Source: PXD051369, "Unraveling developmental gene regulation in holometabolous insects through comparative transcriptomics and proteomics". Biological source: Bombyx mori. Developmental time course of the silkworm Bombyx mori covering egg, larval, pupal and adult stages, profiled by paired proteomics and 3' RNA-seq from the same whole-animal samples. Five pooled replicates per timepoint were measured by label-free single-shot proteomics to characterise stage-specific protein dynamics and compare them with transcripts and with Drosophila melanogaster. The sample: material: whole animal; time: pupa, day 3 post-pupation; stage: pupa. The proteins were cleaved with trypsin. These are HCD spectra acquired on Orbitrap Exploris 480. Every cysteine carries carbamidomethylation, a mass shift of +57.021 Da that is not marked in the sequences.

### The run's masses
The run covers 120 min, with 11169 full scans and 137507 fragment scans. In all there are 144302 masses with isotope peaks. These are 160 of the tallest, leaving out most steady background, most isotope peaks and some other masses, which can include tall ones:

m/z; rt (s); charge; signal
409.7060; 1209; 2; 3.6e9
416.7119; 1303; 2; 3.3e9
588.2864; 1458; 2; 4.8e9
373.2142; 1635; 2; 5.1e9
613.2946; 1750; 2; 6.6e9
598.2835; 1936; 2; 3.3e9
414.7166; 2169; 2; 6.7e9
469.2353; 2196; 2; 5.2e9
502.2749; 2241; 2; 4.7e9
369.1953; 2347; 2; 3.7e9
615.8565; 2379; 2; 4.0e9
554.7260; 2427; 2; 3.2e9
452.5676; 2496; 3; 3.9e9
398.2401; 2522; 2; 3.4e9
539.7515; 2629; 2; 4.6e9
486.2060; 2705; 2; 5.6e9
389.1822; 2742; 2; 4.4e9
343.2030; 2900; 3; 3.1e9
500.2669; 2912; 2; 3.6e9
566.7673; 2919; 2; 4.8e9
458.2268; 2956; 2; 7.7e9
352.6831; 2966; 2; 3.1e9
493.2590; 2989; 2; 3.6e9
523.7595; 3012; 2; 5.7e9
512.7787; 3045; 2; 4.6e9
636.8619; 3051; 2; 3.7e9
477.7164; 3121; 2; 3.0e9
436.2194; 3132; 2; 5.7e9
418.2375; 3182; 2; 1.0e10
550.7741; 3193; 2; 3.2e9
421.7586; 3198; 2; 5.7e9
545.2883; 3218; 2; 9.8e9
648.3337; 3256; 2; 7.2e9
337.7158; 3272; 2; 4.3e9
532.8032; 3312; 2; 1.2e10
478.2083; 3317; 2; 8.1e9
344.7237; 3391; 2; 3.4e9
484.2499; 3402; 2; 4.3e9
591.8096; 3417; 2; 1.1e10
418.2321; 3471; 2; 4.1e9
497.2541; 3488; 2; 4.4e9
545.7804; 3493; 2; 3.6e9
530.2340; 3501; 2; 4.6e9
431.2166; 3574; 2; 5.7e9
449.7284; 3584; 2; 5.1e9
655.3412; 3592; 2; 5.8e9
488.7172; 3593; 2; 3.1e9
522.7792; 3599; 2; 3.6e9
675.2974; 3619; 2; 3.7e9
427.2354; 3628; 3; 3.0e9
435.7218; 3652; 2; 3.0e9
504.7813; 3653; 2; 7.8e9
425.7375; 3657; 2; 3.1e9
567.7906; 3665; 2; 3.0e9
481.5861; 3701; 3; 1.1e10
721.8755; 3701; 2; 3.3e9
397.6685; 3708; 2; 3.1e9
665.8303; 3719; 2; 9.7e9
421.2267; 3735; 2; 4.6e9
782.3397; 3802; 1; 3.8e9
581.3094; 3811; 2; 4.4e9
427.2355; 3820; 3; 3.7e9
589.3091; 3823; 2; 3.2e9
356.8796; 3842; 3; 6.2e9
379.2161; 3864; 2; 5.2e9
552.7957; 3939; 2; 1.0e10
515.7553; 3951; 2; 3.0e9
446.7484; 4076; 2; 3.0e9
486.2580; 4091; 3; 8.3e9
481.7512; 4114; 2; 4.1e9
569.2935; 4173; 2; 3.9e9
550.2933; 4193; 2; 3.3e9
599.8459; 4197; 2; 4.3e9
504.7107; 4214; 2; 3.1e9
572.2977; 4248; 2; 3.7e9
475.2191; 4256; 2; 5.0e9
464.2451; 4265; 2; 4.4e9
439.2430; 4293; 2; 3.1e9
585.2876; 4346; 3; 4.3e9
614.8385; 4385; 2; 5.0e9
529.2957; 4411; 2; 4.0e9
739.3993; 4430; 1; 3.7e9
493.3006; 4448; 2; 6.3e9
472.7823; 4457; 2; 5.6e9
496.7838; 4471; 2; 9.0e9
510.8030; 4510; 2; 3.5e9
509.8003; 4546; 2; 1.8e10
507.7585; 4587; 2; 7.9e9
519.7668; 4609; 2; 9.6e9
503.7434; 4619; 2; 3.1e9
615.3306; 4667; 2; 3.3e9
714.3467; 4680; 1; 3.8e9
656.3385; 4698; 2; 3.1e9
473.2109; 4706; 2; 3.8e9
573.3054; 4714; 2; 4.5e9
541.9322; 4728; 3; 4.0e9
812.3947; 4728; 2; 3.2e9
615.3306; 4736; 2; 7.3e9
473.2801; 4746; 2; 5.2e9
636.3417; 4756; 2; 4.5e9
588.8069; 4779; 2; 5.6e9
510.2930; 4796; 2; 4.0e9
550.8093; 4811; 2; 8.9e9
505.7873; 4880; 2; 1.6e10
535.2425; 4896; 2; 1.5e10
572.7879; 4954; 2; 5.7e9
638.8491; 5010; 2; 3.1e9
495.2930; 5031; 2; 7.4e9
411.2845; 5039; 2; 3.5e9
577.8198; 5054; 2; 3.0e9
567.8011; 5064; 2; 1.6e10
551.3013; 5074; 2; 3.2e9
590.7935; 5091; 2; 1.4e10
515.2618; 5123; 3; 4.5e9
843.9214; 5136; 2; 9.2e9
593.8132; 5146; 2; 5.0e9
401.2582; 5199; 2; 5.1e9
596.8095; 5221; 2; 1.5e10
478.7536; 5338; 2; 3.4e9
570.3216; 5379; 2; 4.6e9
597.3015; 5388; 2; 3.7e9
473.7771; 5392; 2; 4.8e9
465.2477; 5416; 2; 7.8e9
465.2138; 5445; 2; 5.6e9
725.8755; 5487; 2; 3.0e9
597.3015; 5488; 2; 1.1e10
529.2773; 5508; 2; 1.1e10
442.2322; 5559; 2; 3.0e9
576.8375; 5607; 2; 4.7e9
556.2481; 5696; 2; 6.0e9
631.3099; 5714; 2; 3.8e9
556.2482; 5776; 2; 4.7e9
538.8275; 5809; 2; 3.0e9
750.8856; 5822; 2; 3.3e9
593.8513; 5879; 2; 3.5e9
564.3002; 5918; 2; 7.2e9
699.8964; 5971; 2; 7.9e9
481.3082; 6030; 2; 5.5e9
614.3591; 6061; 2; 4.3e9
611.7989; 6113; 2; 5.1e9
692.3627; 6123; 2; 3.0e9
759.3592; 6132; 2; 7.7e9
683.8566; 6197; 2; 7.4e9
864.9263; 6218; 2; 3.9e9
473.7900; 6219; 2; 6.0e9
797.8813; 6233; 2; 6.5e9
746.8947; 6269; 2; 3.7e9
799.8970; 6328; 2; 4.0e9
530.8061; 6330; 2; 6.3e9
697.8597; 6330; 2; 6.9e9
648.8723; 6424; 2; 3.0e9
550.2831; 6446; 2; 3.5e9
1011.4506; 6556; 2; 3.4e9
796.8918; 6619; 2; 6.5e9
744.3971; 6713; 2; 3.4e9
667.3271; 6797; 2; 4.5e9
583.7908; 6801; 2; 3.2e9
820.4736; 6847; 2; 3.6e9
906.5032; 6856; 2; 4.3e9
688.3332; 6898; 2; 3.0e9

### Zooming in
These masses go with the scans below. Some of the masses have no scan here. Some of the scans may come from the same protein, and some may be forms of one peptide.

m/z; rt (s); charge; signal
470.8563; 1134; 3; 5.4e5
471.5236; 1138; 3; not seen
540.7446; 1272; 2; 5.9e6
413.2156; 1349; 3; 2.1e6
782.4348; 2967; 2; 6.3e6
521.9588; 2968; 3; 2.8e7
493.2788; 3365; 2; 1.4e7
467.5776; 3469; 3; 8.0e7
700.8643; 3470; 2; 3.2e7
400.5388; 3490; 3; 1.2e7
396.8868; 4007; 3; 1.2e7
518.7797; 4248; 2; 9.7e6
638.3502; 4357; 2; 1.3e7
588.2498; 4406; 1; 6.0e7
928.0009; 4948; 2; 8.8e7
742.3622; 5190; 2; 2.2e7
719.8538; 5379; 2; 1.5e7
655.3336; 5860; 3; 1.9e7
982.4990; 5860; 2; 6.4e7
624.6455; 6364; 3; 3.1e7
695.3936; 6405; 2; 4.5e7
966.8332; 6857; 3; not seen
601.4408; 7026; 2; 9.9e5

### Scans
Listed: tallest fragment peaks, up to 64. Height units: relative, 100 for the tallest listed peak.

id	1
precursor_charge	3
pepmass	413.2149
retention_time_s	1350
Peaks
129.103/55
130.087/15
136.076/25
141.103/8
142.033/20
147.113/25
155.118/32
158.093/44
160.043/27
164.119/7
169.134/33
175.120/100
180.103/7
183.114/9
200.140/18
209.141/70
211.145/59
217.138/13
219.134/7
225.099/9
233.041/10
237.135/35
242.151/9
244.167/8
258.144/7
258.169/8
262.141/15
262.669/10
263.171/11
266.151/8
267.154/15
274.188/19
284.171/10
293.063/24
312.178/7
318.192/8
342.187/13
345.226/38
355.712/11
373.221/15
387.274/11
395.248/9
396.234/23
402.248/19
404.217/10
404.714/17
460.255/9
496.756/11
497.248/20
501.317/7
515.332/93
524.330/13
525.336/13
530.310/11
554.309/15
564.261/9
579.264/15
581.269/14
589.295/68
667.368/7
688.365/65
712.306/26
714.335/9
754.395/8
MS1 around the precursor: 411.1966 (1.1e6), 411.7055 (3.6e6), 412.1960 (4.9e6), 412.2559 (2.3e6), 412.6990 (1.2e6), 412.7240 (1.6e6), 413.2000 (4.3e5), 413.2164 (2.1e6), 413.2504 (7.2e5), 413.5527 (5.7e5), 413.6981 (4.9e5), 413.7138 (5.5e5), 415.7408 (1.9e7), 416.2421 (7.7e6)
Labelled peaks: 175.120 [y1 +R], 402.248 [y3 +IN], 530.310 [y4 +Q], 667.368 [y5 +H], 754.395 [y6 +S], 158.093 [y1-17], 496.756 [y8-18^2], 497.248 [y8-17^2], 200.140 [a2]
Interpretation: NLQQSHQINR
Chance of being right: 0.55
Protein: Uncharacterized protein (A0A8R2DPL2), if the peptide is right

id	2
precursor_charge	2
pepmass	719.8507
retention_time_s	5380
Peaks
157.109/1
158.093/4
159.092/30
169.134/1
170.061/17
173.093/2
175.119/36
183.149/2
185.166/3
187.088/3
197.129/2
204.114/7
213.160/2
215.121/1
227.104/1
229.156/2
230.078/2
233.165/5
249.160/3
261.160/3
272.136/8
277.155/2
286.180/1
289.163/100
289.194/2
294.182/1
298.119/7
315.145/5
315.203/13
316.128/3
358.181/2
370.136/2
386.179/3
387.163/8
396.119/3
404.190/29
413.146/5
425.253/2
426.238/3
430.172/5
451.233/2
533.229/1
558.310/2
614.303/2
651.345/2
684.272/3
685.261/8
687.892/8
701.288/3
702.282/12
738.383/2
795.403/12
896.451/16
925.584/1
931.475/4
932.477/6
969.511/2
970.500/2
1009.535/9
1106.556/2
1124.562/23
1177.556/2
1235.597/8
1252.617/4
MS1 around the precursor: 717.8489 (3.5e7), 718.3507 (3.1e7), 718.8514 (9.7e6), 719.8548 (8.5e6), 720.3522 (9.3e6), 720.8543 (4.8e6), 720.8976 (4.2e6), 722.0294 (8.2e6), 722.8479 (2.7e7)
Labelled peaks: 175.119 [y1 +R], 451.233 [y3 +FE], 651.345 [y5 +SL], 738.383 [y6 +S], 795.403 [y7 +G], 896.451 [y8 +T], 1009.535 [y9 +L], 1124.562 [y10 +D], 1252.617 [y11 +Q], 315.145 [b2 +WQ], 430.172 [b3 +D], 157.109 [y1-18], 158.093 [y1-17], 1106.556 [y10-18], 1235.597 [y11-17], 298.119 [b2-17], 413.146 [b3-17], 159.092 [imm W]
Interpretation: WQDLTGSSLFER
Chance of being right: 0.99
Protein: Translation initiation factor eIF2B subunit gamma (733084, A0A8R2C8X9)

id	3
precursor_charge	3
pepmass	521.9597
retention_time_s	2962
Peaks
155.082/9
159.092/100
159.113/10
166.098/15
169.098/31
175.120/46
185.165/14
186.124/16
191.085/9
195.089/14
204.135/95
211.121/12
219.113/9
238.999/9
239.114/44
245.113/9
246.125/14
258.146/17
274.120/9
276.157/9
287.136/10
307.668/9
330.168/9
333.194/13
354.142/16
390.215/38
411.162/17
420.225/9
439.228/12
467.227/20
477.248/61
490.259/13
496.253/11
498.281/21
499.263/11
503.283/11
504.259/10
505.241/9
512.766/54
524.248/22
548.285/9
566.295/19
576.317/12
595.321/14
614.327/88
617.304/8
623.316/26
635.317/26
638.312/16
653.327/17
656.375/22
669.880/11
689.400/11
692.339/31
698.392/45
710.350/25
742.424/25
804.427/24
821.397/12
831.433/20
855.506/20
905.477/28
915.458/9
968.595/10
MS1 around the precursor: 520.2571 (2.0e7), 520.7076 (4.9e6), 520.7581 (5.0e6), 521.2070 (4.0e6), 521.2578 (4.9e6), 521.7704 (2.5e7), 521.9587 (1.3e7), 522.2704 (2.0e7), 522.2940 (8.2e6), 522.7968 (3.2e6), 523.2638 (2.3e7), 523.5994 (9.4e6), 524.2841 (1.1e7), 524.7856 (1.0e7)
Labelled peaks: 175.120 [y1 +R], 614.327 [y6], 307.668 [y6^2], 742.424 [y7 +K], 855.506 [y8 +L], 968.595 [y9 +L], 669.880 [y14^2], 698.392 [y15^2 +G], 498.281 [y16^3 +P], 169.098 [b2 +AP], 499.263 [y5-18], 692.339 [b9-17]
Interpretation: APGGGGAQLLKPAEAAR
Chance of being right: 0.90
Protein: Uncharacterized protein (A0A8R2C5M2)

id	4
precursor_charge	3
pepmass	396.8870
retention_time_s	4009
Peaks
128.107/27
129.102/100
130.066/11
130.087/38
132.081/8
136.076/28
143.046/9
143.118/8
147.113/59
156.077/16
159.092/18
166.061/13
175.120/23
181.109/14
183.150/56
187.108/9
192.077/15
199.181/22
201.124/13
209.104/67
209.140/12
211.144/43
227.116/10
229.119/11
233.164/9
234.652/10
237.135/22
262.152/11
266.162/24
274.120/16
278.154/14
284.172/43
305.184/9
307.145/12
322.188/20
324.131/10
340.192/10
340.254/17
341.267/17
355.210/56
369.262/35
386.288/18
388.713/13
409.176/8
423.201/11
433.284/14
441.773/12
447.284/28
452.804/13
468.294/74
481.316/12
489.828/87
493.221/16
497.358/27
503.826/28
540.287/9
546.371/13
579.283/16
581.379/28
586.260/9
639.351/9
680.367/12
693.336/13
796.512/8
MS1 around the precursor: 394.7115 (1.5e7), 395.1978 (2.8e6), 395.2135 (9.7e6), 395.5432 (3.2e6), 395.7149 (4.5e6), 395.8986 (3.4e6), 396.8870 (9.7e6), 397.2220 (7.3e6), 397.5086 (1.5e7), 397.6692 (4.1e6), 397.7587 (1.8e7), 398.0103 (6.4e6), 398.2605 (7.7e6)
Labelled peaks: 147.113 [y1 +K], 278.154 [y2 +M], 540.287 [y4 +YV], 639.351 [y5 +V], 388.713 [y6^2 +H], 129.102 [y1-18], 130.087 [y1-17], 199.181 [a2], 136.076 [imm Y]
Interpretation: LLDAHVYVMK
Chance of being right: 0.90
Protein: Translation initiation factor eIF2B subunit gamma (733084, A0A8R2C8X9)
Another precursor seems to contribute: RVIKPLEGLLIAHK/4 at m/z 397.51, with 284.172 [y2], 355.210 [y3], 369.262 [b3], 468.294 [y4], 497.358 [b4], 581.379 [y5]

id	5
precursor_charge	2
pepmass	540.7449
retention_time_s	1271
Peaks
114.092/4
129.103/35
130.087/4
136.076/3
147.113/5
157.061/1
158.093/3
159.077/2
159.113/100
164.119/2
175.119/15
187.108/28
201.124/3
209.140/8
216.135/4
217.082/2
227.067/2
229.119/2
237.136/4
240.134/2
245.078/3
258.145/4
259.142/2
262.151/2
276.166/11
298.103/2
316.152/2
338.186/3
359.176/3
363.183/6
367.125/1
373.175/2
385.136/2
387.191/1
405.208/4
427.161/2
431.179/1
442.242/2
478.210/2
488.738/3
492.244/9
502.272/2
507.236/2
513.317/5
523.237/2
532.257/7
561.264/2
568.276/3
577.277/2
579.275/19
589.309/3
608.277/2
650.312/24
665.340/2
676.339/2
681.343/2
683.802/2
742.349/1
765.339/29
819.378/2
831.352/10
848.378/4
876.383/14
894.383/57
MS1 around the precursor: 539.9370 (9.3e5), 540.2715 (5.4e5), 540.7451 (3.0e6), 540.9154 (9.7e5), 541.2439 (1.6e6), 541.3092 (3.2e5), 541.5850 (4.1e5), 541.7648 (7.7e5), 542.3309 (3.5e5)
Labelled peaks: 175.119 [y1 +R], 276.166 [y2 +T], 405.208 [y3 +E], 492.244 [y4 +S], 579.275 [y5 +S], 650.312 [y6 +A], 765.339 [y7 +D], 894.383 [y8 +E], 187.108 [b2 +SV], 316.152 [b3 +E], 431.179 [b4 +D], 158.093 [y1-17], 259.142 [y2-17], 561.264 [y5-18], 159.113 [a2], 159.077 [internal-AS], 201.124 [internal-VE-28], 217.082 [internal-SE], 227.067 [internal-ED-18], 229.119 [internal-VE], 245.078 [internal-ED]
Interpretation: SVEDASSETR
Chance of being right: 0.99
Protein: Uncharacterized protein (A0A8R2C5M2)

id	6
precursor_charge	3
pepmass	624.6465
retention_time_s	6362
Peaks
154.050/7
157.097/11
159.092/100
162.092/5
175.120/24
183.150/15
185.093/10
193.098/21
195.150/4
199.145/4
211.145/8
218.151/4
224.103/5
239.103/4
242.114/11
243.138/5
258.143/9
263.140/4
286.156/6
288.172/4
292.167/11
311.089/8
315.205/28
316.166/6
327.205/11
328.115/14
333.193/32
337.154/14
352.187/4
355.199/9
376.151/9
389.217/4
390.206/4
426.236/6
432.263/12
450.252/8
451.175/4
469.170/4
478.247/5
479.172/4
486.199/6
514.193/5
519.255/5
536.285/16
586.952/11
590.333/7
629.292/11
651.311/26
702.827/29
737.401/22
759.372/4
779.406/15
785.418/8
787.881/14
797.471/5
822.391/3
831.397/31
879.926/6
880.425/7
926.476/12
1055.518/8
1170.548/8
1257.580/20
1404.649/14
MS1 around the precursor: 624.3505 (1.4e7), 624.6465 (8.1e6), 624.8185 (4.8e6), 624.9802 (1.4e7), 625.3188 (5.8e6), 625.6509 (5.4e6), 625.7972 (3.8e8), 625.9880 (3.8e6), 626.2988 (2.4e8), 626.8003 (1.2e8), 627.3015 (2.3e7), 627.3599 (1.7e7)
Labelled peaks: 175.120 [y1 +R], 389.217 [y3 +VD], 536.285 [y4 +F], 651.311 [y5 +D], 779.406 [y6 +K], 390.206 [y6^2], 926.476 [y7 +F], 1055.518 [y8 +E], 1170.548 [y9 +D], 1257.580 [y10 +S], 629.292 [y10^2], 1404.649 [y11 +F], 702.827 [y11^2], 759.372 [y12^2 +I], 787.881 [y13^2 +G], 831.397 [y14^2 +S], 879.926 [y15^2 +P], 586.952 [y15^3], 211.145 [b2 +LP], 355.199 [b4 +SG], 519.255 [y4-17], 822.391 [y14-18^2], 183.150 [a2], 327.205 [a4], 224.103 [internal-PSG-18], 242.114 [internal-PSG], 880.425 [y15^2 isotope]
Interpretation: LPSGIFSDEFKDFVDR
Chance of being right: 0.99
Protein: mitogen-activated protein kinase kinase (MEK, Q3C2L3)

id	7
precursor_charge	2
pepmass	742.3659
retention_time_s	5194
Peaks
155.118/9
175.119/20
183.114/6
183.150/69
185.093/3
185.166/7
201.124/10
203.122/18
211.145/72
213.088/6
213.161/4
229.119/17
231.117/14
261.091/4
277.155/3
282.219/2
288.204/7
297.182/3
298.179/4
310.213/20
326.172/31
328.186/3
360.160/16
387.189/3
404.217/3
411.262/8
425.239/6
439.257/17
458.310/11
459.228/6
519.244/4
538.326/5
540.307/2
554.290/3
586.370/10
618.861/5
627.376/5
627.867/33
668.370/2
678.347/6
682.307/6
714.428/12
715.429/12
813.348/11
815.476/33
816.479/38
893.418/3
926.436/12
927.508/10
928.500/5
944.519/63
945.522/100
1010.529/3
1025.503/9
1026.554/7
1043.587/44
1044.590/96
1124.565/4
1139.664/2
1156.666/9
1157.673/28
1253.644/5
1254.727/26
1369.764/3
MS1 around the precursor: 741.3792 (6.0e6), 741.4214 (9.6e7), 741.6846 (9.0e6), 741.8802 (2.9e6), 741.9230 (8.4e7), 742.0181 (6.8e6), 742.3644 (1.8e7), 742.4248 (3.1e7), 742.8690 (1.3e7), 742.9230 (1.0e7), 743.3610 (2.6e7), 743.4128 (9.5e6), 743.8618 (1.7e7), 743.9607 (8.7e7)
Labelled peaks: 404.217 [y3 +QEK], 519.244 [y4 +D], 682.307 [y5 +Y], 813.348 [y6 +M], 926.436 [y7 +I], 1025.503 [y8 +V], 1124.565 [y9 +V], 231.117 [b2 +VM], 360.160 [b3 +E], 459.228 [b4 +V], 387.189 [y3-17], 203.122 [a2]
Interpretation: VMEVVIMYDQEK
Chance of being right: 0.90
Protein: RRM domain-containing protein (100127018, A0A8R2HPR6)
Another precursor seems to contribute: IDPLVETQQGLIR/2 at m/z 741.42, with 175.119 [y1], 229.119 [b2], 288.204 [y2], 326.172 [b3], 439.257 [b4], 458.310 [y4], 538.326 [b5], 586.370 [y5], 714.428 [y6], 815.476 [y7], 944.519 [y8], 1043.587 [y9], 1156.666 [y10]

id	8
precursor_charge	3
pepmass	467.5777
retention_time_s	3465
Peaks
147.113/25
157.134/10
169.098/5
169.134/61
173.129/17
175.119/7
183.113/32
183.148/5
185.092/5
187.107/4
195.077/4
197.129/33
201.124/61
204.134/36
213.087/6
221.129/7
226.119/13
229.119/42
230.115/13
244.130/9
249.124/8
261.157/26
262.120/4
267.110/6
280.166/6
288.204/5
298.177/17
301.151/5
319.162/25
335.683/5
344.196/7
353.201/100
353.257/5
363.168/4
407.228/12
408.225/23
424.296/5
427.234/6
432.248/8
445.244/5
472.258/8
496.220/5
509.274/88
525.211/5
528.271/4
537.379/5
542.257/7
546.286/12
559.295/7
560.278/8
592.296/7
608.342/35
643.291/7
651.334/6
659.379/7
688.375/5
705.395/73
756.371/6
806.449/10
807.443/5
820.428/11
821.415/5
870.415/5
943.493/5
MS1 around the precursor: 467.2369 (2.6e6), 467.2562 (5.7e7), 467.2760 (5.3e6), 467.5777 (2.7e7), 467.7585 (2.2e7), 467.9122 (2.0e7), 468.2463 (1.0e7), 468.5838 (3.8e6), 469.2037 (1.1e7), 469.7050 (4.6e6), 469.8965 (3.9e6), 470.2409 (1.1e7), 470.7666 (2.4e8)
Labelled peaks: 147.113 [y1 +K], 204.134 [y2 +G], 319.162 [y3 +N(deam)], 432.248 [y4 +L], 546.286 [y5 +N], 659.379 [y6 +I], 806.449 [y7 +F], 943.493 [y8 +H], 472.258 [y8^2], 651.334 [y11^2 +TQE], 201.124 [b2 +VT], 187.107 [y2-17], 301.151 [y3-18], 528.271 [y9-17^2], 592.296 [y10-17^2], 183.113 [b2-18], 363.168 [b6-17^2], 173.129 [a2], 496.220 [internal-TQEH]
Interpretation: VTQEHFINLN(deam)GK
Chance of being right: 0.99
Protein: RRM domain-containing protein (100127018, A0A8R2HPR6)

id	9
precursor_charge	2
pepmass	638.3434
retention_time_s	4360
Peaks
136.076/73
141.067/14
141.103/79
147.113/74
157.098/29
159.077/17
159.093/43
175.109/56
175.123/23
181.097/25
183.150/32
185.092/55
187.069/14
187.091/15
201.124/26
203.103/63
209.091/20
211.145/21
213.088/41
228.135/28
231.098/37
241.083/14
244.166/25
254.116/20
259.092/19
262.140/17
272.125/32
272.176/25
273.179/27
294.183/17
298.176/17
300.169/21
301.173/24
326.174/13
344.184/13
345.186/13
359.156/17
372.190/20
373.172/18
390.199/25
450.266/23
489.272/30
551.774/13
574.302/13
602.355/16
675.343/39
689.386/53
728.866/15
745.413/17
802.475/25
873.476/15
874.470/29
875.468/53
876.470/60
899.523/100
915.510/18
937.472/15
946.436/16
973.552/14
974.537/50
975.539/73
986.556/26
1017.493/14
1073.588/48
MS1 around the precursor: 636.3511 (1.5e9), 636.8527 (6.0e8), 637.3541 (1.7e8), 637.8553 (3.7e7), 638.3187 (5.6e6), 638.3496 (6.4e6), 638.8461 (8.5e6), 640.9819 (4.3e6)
Labelled peaks: 147.113 [y1 +K], 262.140 [y2 +D], 390.199 [y3 +Q], 489.272 [y4 +V], 602.355 [y5 +L], 689.386 [y6 +S], 802.475 [y7 +L], 899.523 [y8 +P], 450.266 [y8^2], 986.556 [y9 +S], 1073.588 [y10 +S], 203.103 [b2 +TT], 372.190 [y3-18], 373.172 [y3-17], 185.092 [b2-18], 272.125 [b3-18], 359.156 [b4-18], 175.109 [a2], 298.176 [internal-SPL]
Interpretation: TTSSPLSLVQDK
Chance of being right: 0.99
Protein: Uncharacterized protein (A0A8R2C5M2)

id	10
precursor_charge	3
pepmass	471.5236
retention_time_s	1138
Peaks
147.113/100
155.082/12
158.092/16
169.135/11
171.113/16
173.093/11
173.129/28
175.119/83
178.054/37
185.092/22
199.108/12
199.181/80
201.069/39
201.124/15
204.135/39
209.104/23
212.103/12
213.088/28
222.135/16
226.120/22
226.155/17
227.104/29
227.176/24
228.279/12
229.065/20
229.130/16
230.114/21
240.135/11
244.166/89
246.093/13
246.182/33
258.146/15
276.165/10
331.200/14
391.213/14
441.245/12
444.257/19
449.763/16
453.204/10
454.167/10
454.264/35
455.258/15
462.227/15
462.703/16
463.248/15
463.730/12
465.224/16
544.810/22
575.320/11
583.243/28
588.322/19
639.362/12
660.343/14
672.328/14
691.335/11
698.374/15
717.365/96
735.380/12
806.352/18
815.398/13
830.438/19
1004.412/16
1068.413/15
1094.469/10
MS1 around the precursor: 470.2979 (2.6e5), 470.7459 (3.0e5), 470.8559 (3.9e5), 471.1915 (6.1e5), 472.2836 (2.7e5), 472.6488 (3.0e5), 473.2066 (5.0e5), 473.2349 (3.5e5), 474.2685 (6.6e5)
Labelled peaks: 147.113 [y1 +K], 204.135 [y2 +G], 691.335 [y6], 806.352 [y7 +D], 1068.413 [y9 +DM(ox)], 583.243 [y10^2 +P], 246.093 [b2 +MN], 222.135 [y4-18^2], 1004.412 [y9-64], 229.065 [b2-17]
Interpretation: MNPDM(ox)DDDEKGK at M+2
Chance of being right: 0.98
Protein: RRM domain-containing protein (100127018, A0A8R2HPR6)

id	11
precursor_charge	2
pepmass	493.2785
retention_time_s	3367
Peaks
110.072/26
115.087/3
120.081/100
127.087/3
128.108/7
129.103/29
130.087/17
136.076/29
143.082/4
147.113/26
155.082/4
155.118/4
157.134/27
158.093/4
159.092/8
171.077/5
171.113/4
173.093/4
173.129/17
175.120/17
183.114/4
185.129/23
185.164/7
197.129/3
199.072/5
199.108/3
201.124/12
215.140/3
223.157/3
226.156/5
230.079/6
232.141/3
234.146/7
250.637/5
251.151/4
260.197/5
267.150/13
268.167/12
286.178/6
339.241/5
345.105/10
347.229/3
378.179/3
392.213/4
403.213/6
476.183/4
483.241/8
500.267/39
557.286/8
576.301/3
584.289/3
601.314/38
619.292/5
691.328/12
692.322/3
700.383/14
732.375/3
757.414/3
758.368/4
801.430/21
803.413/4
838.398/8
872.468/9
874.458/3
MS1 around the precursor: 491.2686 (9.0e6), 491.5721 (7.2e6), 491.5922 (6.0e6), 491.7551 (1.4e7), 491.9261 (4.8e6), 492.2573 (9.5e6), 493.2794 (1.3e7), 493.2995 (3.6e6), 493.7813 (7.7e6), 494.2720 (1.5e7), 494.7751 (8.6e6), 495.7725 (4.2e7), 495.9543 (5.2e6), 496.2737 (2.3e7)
Labelled peaks: 175.120 [y1 +R], 403.213 [y3 +PM], 500.267 [y4 +P], 250.637 [y4^2], 601.314 [y5 +T], 700.383 [y6 +V], 801.430 [y7 +T], 872.468 [y8 +A], 185.129 [b2 +LA], 286.178 [b3 +T], 158.093 [y1-17], 483.241 [y4-17], 584.289 [y5-17], 392.213 [y7-18^2], 268.167 [b3-18], 157.134 [a2]
Interpretation: LATVTPPMR
Chance of being right: 0.99
Protein: Uncharacterized protein (A0A8R2C5M2)
Another precursor seems to contribute: FFDNDISK/2 at m/z 493.24, with 147.113 [y1], 234.146 [y2], 347.229 [y3], 576.301 [y5], 691.328 [y6], 838.398 [y7]

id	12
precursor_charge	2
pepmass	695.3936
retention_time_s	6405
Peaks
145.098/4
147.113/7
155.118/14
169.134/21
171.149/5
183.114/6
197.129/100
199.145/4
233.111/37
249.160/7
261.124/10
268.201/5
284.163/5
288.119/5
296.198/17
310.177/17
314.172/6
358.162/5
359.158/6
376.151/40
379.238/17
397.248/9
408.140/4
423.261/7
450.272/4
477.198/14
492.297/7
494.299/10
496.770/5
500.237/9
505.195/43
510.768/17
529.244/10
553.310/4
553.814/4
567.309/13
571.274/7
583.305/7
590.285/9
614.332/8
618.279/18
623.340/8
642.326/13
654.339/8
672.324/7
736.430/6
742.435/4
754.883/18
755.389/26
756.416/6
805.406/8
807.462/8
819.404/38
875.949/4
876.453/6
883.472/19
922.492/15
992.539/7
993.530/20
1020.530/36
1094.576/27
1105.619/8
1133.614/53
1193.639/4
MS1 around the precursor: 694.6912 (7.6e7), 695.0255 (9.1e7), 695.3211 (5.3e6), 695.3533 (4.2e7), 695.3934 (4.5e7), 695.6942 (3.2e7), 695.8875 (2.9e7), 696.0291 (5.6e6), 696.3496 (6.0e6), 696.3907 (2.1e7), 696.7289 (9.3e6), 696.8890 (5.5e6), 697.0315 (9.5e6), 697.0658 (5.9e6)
Labelled peaks: no ion series assigned
Interpretation: no peptide assigned
A peptide near this m/z would explain some peaks: YLDHILQHIPYDELVVD/3 at m/z 694.69, with 529.244 [b4], 642.326 [b5], 883.472 [b7], 1020.530 [b8], 1133.614 [b9]

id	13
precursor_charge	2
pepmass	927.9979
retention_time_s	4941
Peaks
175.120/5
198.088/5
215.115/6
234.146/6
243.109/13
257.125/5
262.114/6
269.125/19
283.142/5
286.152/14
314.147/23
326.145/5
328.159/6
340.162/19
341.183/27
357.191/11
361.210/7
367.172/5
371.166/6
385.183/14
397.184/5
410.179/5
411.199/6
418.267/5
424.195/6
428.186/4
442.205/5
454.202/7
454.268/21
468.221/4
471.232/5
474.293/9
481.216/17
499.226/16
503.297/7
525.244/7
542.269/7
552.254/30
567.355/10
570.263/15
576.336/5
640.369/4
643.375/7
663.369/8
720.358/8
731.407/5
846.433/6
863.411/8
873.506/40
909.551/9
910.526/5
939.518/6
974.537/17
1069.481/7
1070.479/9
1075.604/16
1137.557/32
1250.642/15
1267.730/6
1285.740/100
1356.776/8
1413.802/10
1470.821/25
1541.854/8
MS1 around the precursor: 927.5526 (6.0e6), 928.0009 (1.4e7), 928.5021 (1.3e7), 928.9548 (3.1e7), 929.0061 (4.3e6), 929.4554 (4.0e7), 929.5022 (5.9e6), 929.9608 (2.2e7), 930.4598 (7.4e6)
Labelled peaks: 234.146 [y2 +SK], 418.267 [y4 +AL], 576.336 [y6 +SA], 663.369 [y7 +S], 873.506 [y9 +PL], 1075.604 [y11 +TT], 1285.740 [y13 +PL], 643.375 [y13^2], 1356.776 [y14 +A], 1413.802 [y15 +G], 1470.821 [y16 +G], 1541.854 [y17 +A], 243.109 [b4], 314.147 [b5 +A], 385.183 [b6 +A], 442.205 [b7 +G], 499.226 [b8 +G], 570.263 [b9 +A], 1267.730 [y13-18], 367.172 [b6-18], 424.195 [b7-18], 481.216 [b8-18], 552.254 [b9-18], 215.115 [a4], 286.152 [a5], 357.191 [a6], 471.232 [a8], 542.269 [a9], 257.125 [internal-GGAA], 283.142 [internal-GGAP]
Interpretation: GGGAAAGGAPLTTPLSSAALSK
Chance of being right: 0.99
Protein: RRM domain-containing protein (100127018, A0A8R2HPR6)
Another precursor seems to contribute: FSEDKIYQDLDLTNR/2 at m/z 928.96, with 175.120 [y1], 503.297 [y4], 720.358 [b6], 731.407 [y6], 846.433 [y7], 1137.557 [y9], 1250.642 [y10]

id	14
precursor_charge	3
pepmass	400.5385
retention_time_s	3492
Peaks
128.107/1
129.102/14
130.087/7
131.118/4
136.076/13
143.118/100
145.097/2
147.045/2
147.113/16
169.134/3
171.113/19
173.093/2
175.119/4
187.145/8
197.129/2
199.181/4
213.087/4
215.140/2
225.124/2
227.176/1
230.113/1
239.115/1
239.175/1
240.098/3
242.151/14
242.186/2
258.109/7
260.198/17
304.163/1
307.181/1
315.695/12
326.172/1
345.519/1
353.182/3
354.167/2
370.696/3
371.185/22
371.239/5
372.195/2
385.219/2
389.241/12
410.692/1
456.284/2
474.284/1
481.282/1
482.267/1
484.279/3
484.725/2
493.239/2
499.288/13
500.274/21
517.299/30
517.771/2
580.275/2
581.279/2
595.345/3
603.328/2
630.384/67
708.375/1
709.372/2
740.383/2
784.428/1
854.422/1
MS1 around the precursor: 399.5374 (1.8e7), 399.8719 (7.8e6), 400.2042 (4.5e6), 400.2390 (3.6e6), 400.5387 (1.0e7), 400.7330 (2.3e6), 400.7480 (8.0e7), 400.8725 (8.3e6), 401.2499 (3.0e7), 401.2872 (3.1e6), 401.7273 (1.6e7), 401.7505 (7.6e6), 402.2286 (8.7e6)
Labelled peaks: 175.119 [y1 +R], 474.284 [y3 +WI], 603.328 [y4 +E], 740.383 [y5 +H], 370.696 [y5^2], 854.422 [y6 +N], 493.239 [y7^2 +M], 215.140 [b2 +TL], 484.725 [y7-17^2], 197.129 [b2-18], 187.145 [a2]
Interpretation: TLMNHEWIR
Chance of being right: 0.90
Protein: mitogen-activated protein kinase kinase (MEK, Q3C2L3)

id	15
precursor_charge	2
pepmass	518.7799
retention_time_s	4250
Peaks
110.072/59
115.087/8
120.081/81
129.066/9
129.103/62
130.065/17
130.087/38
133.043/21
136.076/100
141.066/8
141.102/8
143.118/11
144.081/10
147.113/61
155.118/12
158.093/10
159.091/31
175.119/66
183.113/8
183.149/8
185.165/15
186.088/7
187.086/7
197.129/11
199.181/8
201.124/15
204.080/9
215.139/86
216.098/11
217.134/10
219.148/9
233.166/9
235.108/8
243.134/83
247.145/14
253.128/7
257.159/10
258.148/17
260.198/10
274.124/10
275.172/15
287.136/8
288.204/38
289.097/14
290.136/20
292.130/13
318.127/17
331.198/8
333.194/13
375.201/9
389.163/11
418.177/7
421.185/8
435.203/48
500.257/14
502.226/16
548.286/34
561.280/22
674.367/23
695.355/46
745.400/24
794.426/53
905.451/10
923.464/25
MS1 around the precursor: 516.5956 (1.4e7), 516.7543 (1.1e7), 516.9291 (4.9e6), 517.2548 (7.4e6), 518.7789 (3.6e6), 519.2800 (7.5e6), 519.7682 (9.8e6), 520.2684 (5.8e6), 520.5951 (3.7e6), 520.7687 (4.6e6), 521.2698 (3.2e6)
Labelled peaks: 147.113 [y1 +K], 275.172 [y2 +Q], 435.203 [y3 +C], 548.286 [y4 +L], 695.355 [y5 +F], 794.426 [y6 +V], 923.464 [y7 +E], 243.134 [b2 +IE], 129.103 [y1-18], 130.087 [y1-17], 257.159 [y2-18], 258.148 [y2-17], 418.177 [y3-17], 905.451 [y7-18], 215.139 [a2], 219.148 [internal-VF-28], 247.145 [internal-VF], 274.124 [internal-LC], 289.097 [internal-CQ], 120.081 [imm F], 133.043 [imm C(cam)]
Interpretation: IEVFLCQK
Chance of being right: 0.99
Protein: mitogen-activated protein kinase kinase (MEK, Q3C2L3)

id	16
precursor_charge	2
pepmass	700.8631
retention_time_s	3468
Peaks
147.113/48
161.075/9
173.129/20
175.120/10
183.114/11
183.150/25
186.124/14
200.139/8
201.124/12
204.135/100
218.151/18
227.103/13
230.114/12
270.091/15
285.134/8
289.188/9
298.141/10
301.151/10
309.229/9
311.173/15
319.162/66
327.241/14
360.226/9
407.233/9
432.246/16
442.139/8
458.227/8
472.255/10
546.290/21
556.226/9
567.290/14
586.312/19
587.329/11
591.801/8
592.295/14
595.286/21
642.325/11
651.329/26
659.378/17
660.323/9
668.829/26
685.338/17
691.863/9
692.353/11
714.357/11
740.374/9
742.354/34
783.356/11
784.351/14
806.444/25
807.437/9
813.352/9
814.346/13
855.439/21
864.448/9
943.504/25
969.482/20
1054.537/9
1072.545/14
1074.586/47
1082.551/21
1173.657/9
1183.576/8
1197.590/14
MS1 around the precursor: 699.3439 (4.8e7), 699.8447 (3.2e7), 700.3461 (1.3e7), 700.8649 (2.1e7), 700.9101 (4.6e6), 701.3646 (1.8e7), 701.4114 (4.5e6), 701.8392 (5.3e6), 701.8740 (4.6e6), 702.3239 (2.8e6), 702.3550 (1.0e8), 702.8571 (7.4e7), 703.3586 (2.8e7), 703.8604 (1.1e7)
The same neutral mass as scan 8, at another charge and at about the same time. The peaks in common include scan 8's y3, y4, y5, y6, y7, y8, y8^2 and y11^2.
Labelled peaks: 147.113 [y1 +K], 204.135 [y2 +G], 319.162 [y3 +N(deam)], 432.246 [y4 +L], 546.290 [y5 +N], 659.378 [y6 +I], 806.444 [y7 +F], 943.504 [y8 +H], 472.255 [y8^2], 1072.545 [y9 +E], 651.329 [y11^2 +TQ], 201.124 [b2 +VT], 458.227 [b4 +QE], 595.286 [b5 +H], 742.354 [b6 +F], 855.439 [b7 +I], 969.482 [b8 +N], 1197.590 [b10 +LN(deam)], 186.124 [y2-18], 301.151 [y3-18], 1054.537 [y9-18], 1183.576 [y10-17], 591.801 [y10-18^2], 592.295 [y10-17^2], 642.325 [y11-18^2], 183.114 [b2-18], 311.173 [b3-18], 173.129 [a2], 567.290 [a5], 714.357 [a6], 691.863 [precursor-18^2], 692.353 [precursor-17^2], 230.114 [internal-TQ], 285.134 [internal-HF]
Interpretation: VTQEHFINLN(deam)GK
Chance of being right: 0.99
Protein: RRM domain-containing protein (100127018, A0A8R2HPR6)

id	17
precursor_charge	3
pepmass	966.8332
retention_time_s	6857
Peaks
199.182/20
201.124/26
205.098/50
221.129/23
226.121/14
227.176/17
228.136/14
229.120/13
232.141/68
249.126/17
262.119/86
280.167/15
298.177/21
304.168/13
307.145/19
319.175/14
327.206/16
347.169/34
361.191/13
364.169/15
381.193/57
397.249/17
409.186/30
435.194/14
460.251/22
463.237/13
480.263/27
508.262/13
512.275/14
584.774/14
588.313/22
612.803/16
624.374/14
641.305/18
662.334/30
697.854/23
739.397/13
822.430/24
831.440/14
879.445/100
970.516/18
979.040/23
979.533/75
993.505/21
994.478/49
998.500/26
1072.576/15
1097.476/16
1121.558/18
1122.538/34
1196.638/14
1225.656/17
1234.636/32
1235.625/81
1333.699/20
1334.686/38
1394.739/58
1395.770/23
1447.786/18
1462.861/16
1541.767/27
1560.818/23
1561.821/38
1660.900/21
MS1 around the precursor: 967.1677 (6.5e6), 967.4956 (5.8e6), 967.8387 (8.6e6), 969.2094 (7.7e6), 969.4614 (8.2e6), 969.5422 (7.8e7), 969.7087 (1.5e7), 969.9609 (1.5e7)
Labelled peaks: 232.141 [y2 +GR], 347.169 [y3 +D], 460.251 [y4 +L], 588.313 [y5 +Q], 822.430 [y7 +PH], 879.445 [y8 +G], 993.505 [y9 +N], 1121.558 [y10 +Q], 1234.636 [y11 +L], 1333.699 [y12 +V], 1560.818 [y14 +NL], 979.040 [y18^2], 205.098 [b2 +GF], 262.119 [b3 +G], 409.186 [b4 +F], 508.262 [b5 +V], 970.516 [y18-17^2], 381.193 [a4], 480.263 [a5], 280.167 [internal-PSL-18], 298.177 [internal-PSL], 304.168 [internal-GFV], 327.206 [internal-LVN], 397.249 [internal-PSLV], 624.374 [internal-PSLVNL], 1561.821 [y14 isotope]
Interpretation: GFGFVTFADPSLVNLVLQNGPHQLDGR
Chance of being right: 0.99
Protein: RRM domain-containing protein (100127018, A0A8R2HPR6)

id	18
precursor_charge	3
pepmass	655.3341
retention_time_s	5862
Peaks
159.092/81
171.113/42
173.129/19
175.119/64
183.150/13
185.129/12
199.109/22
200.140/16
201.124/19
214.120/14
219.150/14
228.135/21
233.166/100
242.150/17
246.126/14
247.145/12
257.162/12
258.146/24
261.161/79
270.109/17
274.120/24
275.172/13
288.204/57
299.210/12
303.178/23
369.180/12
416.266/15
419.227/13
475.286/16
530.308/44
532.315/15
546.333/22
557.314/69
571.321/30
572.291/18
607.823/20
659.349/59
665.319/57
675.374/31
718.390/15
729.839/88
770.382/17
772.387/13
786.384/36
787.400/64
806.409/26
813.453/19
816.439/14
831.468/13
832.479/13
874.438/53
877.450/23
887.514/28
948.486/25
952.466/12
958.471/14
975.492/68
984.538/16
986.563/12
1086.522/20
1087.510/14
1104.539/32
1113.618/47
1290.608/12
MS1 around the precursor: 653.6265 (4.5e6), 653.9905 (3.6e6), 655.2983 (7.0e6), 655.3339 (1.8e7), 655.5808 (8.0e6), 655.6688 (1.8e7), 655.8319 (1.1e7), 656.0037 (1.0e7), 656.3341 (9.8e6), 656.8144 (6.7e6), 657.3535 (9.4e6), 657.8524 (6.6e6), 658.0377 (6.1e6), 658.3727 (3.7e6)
Labelled peaks: 175.119 [y1 +R], 303.178 [y2 +Q], 416.266 [y3 +L], 530.308 [y4 +N], 659.349 [y5 +E], 787.400 [y6 +Q], 874.438 [y7 +S], 975.492 [y8 +T], 1104.539 [y9 +E], 1290.608 [y10 +W], 261.161 [b2 +LF], 770.382 [y6-17], 958.471 [y8-17], 1086.522 [y9-18], 1087.510 [y9-17], 233.166 [a2], 171.113 [internal-GL], 173.129 [internal-LS-28], 200.140 [internal-NL-28], 201.124 [internal-LS], 214.120 [internal-VGG], 219.150 [internal-FV-28], 228.135 [internal-NL], 242.150 [internal-LQ], 246.126 [internal-SW-28], 247.145 [internal-FV], 258.146 [internal-GLS], 274.120 [internal-SW], 159.092 [imm W]
Interpretation: LFVGGLSWETSQENLQR
Chance of being right: 0.99
Protein: RRM domain-containing protein (100127018, A0A8R2HPR6)
Another precursor seems to contribute: KYTHLHAEYADEIVAAMEASIQK/4 at m/z 655.33, with 275.172 [y2], 475.286 [y4], 806.409 [y7], 877.450 [y8], 948.486 [y9]

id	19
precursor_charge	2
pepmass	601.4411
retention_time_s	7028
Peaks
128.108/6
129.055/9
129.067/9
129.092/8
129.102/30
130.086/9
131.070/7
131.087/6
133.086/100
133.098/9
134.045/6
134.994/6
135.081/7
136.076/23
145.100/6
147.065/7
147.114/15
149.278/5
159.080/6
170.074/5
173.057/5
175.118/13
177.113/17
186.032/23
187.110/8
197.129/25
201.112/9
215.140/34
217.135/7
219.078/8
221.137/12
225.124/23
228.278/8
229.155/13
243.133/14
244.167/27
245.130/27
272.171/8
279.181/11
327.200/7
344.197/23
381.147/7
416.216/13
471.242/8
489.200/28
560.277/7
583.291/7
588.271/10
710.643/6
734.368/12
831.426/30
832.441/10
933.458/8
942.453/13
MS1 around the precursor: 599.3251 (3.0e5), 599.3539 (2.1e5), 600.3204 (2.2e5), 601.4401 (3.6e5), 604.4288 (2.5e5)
Labelled peaks: no ion series assigned
Interpretation: no peptide assigned

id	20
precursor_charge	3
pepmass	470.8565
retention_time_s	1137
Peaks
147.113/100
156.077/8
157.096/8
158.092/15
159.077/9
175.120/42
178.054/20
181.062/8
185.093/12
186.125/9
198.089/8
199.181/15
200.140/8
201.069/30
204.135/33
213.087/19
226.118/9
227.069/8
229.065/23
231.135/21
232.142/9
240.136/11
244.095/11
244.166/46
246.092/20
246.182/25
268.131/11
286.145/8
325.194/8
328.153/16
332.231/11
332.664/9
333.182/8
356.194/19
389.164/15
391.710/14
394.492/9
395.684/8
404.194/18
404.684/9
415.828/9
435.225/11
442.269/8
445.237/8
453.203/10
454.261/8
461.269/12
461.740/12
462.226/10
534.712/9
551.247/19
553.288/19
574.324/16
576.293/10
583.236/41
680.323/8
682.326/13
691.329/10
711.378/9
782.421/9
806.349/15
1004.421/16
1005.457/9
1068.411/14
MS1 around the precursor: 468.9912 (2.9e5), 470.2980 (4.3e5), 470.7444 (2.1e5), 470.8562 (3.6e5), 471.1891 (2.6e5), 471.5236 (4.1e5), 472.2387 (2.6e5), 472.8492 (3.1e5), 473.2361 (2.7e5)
Labelled peaks: 147.113 [y1 +K], 204.135 [y2 +G], 332.231 [y3 +K], 461.269 [y4 +E], 231.135 [y4^2], 576.293 [y5 +D], 691.329 [y6 +D], 806.349 [y7 +D], 1068.411 [y9 +DM(ox)], 534.712 [y9^2], 583.236 [y10^2 +P], 389.164 [y10^3], 246.092 [b2 +MN], 186.125 [y2-18], 1004.421 [y9-64], 229.065 [b2-17]
Interpretation: MNPDM(ox)DDDEKGK
Chance of being right: 0.99
Protein: RRM domain-containing protein (100127018, A0A8R2HPR6)

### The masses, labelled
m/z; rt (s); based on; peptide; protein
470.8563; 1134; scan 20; MNPDM(ox)DDDEKGK; RRM domain-containing protein (A0A8R2HPR6)
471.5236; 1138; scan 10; MNPDM(ox)DDDEKGK at M+2; RRM domain-containing protein (A0A8R2HPR6)
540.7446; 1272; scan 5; SVEDASSETR; Uncharacterized protein (A0A8R2C5M2)
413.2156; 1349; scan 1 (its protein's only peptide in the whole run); NLQQSHQINR (uncertain); Uncharacterized protein (A0A8R2DPL2), if the peptide is right (rests on one peptide)
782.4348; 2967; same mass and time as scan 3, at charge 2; APGGGGAQLLKPAEAAR; Uncharacterized protein (A0A8R2C5M2)
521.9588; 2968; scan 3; APGGGGAQLLKPAEAAR; Uncharacterized protein (A0A8R2C5M2)
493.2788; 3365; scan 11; LATVTPPMR; Uncharacterized protein (A0A8R2C5M2)
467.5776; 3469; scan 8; VTQEHFINLN(deam)GK; RRM domain-containing protein (A0A8R2HPR6)
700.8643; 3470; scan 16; VTQEHFINLN(deam)GK; RRM domain-containing protein (A0A8R2HPR6)
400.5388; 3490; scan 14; TLMNHEWIR; MEK
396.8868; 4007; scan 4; LLDAHVYVMK; Translation initiation factor eIF2B subunit gamma (A0A8R2C8X9)
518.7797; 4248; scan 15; IEVFLCQK; MEK
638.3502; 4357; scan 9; TTSSPLSLVQDK; Uncharacterized protein (A0A8R2C5M2)
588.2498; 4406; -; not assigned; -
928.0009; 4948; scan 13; GGGAAAGGAPLTTPLSSAALSK; RRM domain-containing protein (A0A8R2HPR6)
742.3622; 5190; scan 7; VMEVVIMYDQEK; RRM domain-containing protein (A0A8R2HPR6)
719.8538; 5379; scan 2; WQDLTGSSLFER; Translation initiation factor eIF2B subunit gamma (A0A8R2C8X9)
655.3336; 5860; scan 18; LFVGGLSWETSQENLQR; RRM domain-containing protein (A0A8R2HPR6)
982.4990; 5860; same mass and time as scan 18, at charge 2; LFVGGLSWETSQENLQR; RRM domain-containing protein (A0A8R2HPR6)
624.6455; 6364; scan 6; LPSGIFSDEFKDFVDR; MEK
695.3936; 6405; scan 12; not assigned; -
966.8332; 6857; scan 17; GFGFVTFADPSLVNLVLQNGPHQLDGR; RRM domain-containing protein (A0A8R2HPR6)
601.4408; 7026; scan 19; not assigned; -

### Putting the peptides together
- Scans 2 and 4: 2 peptides of Translation initiation factor eIF2B subunit gamma (733084, A0A8R2C8X9). These scans cover residues 205-214 and 334-345 of its 459 residues.
- Scans 3, 5, 9 and 11: 4 peptides of Uncharacterized protein (A0A8R2C5M2). These scans cover residues 112-123, 341-349, 369-378 and 493-509 of its 703 residues.
- Scans 6, 14 and 15: 3 peptides of mitogen-activated protein kinase kinase (MEK, Q3C2L3). These scans cover residues 73-80, 334-349 and 363-371 of its 404 residues.
- Scans 7, 8, 10, 13, 16, 17, 18 and 20: 6 peptides of RRM domain-containing protein (100127018, A0A8R2HPR6). These scans cover residues 3-31, 55-81, 129-140, 160-171 and 357-378 of its 515 residues.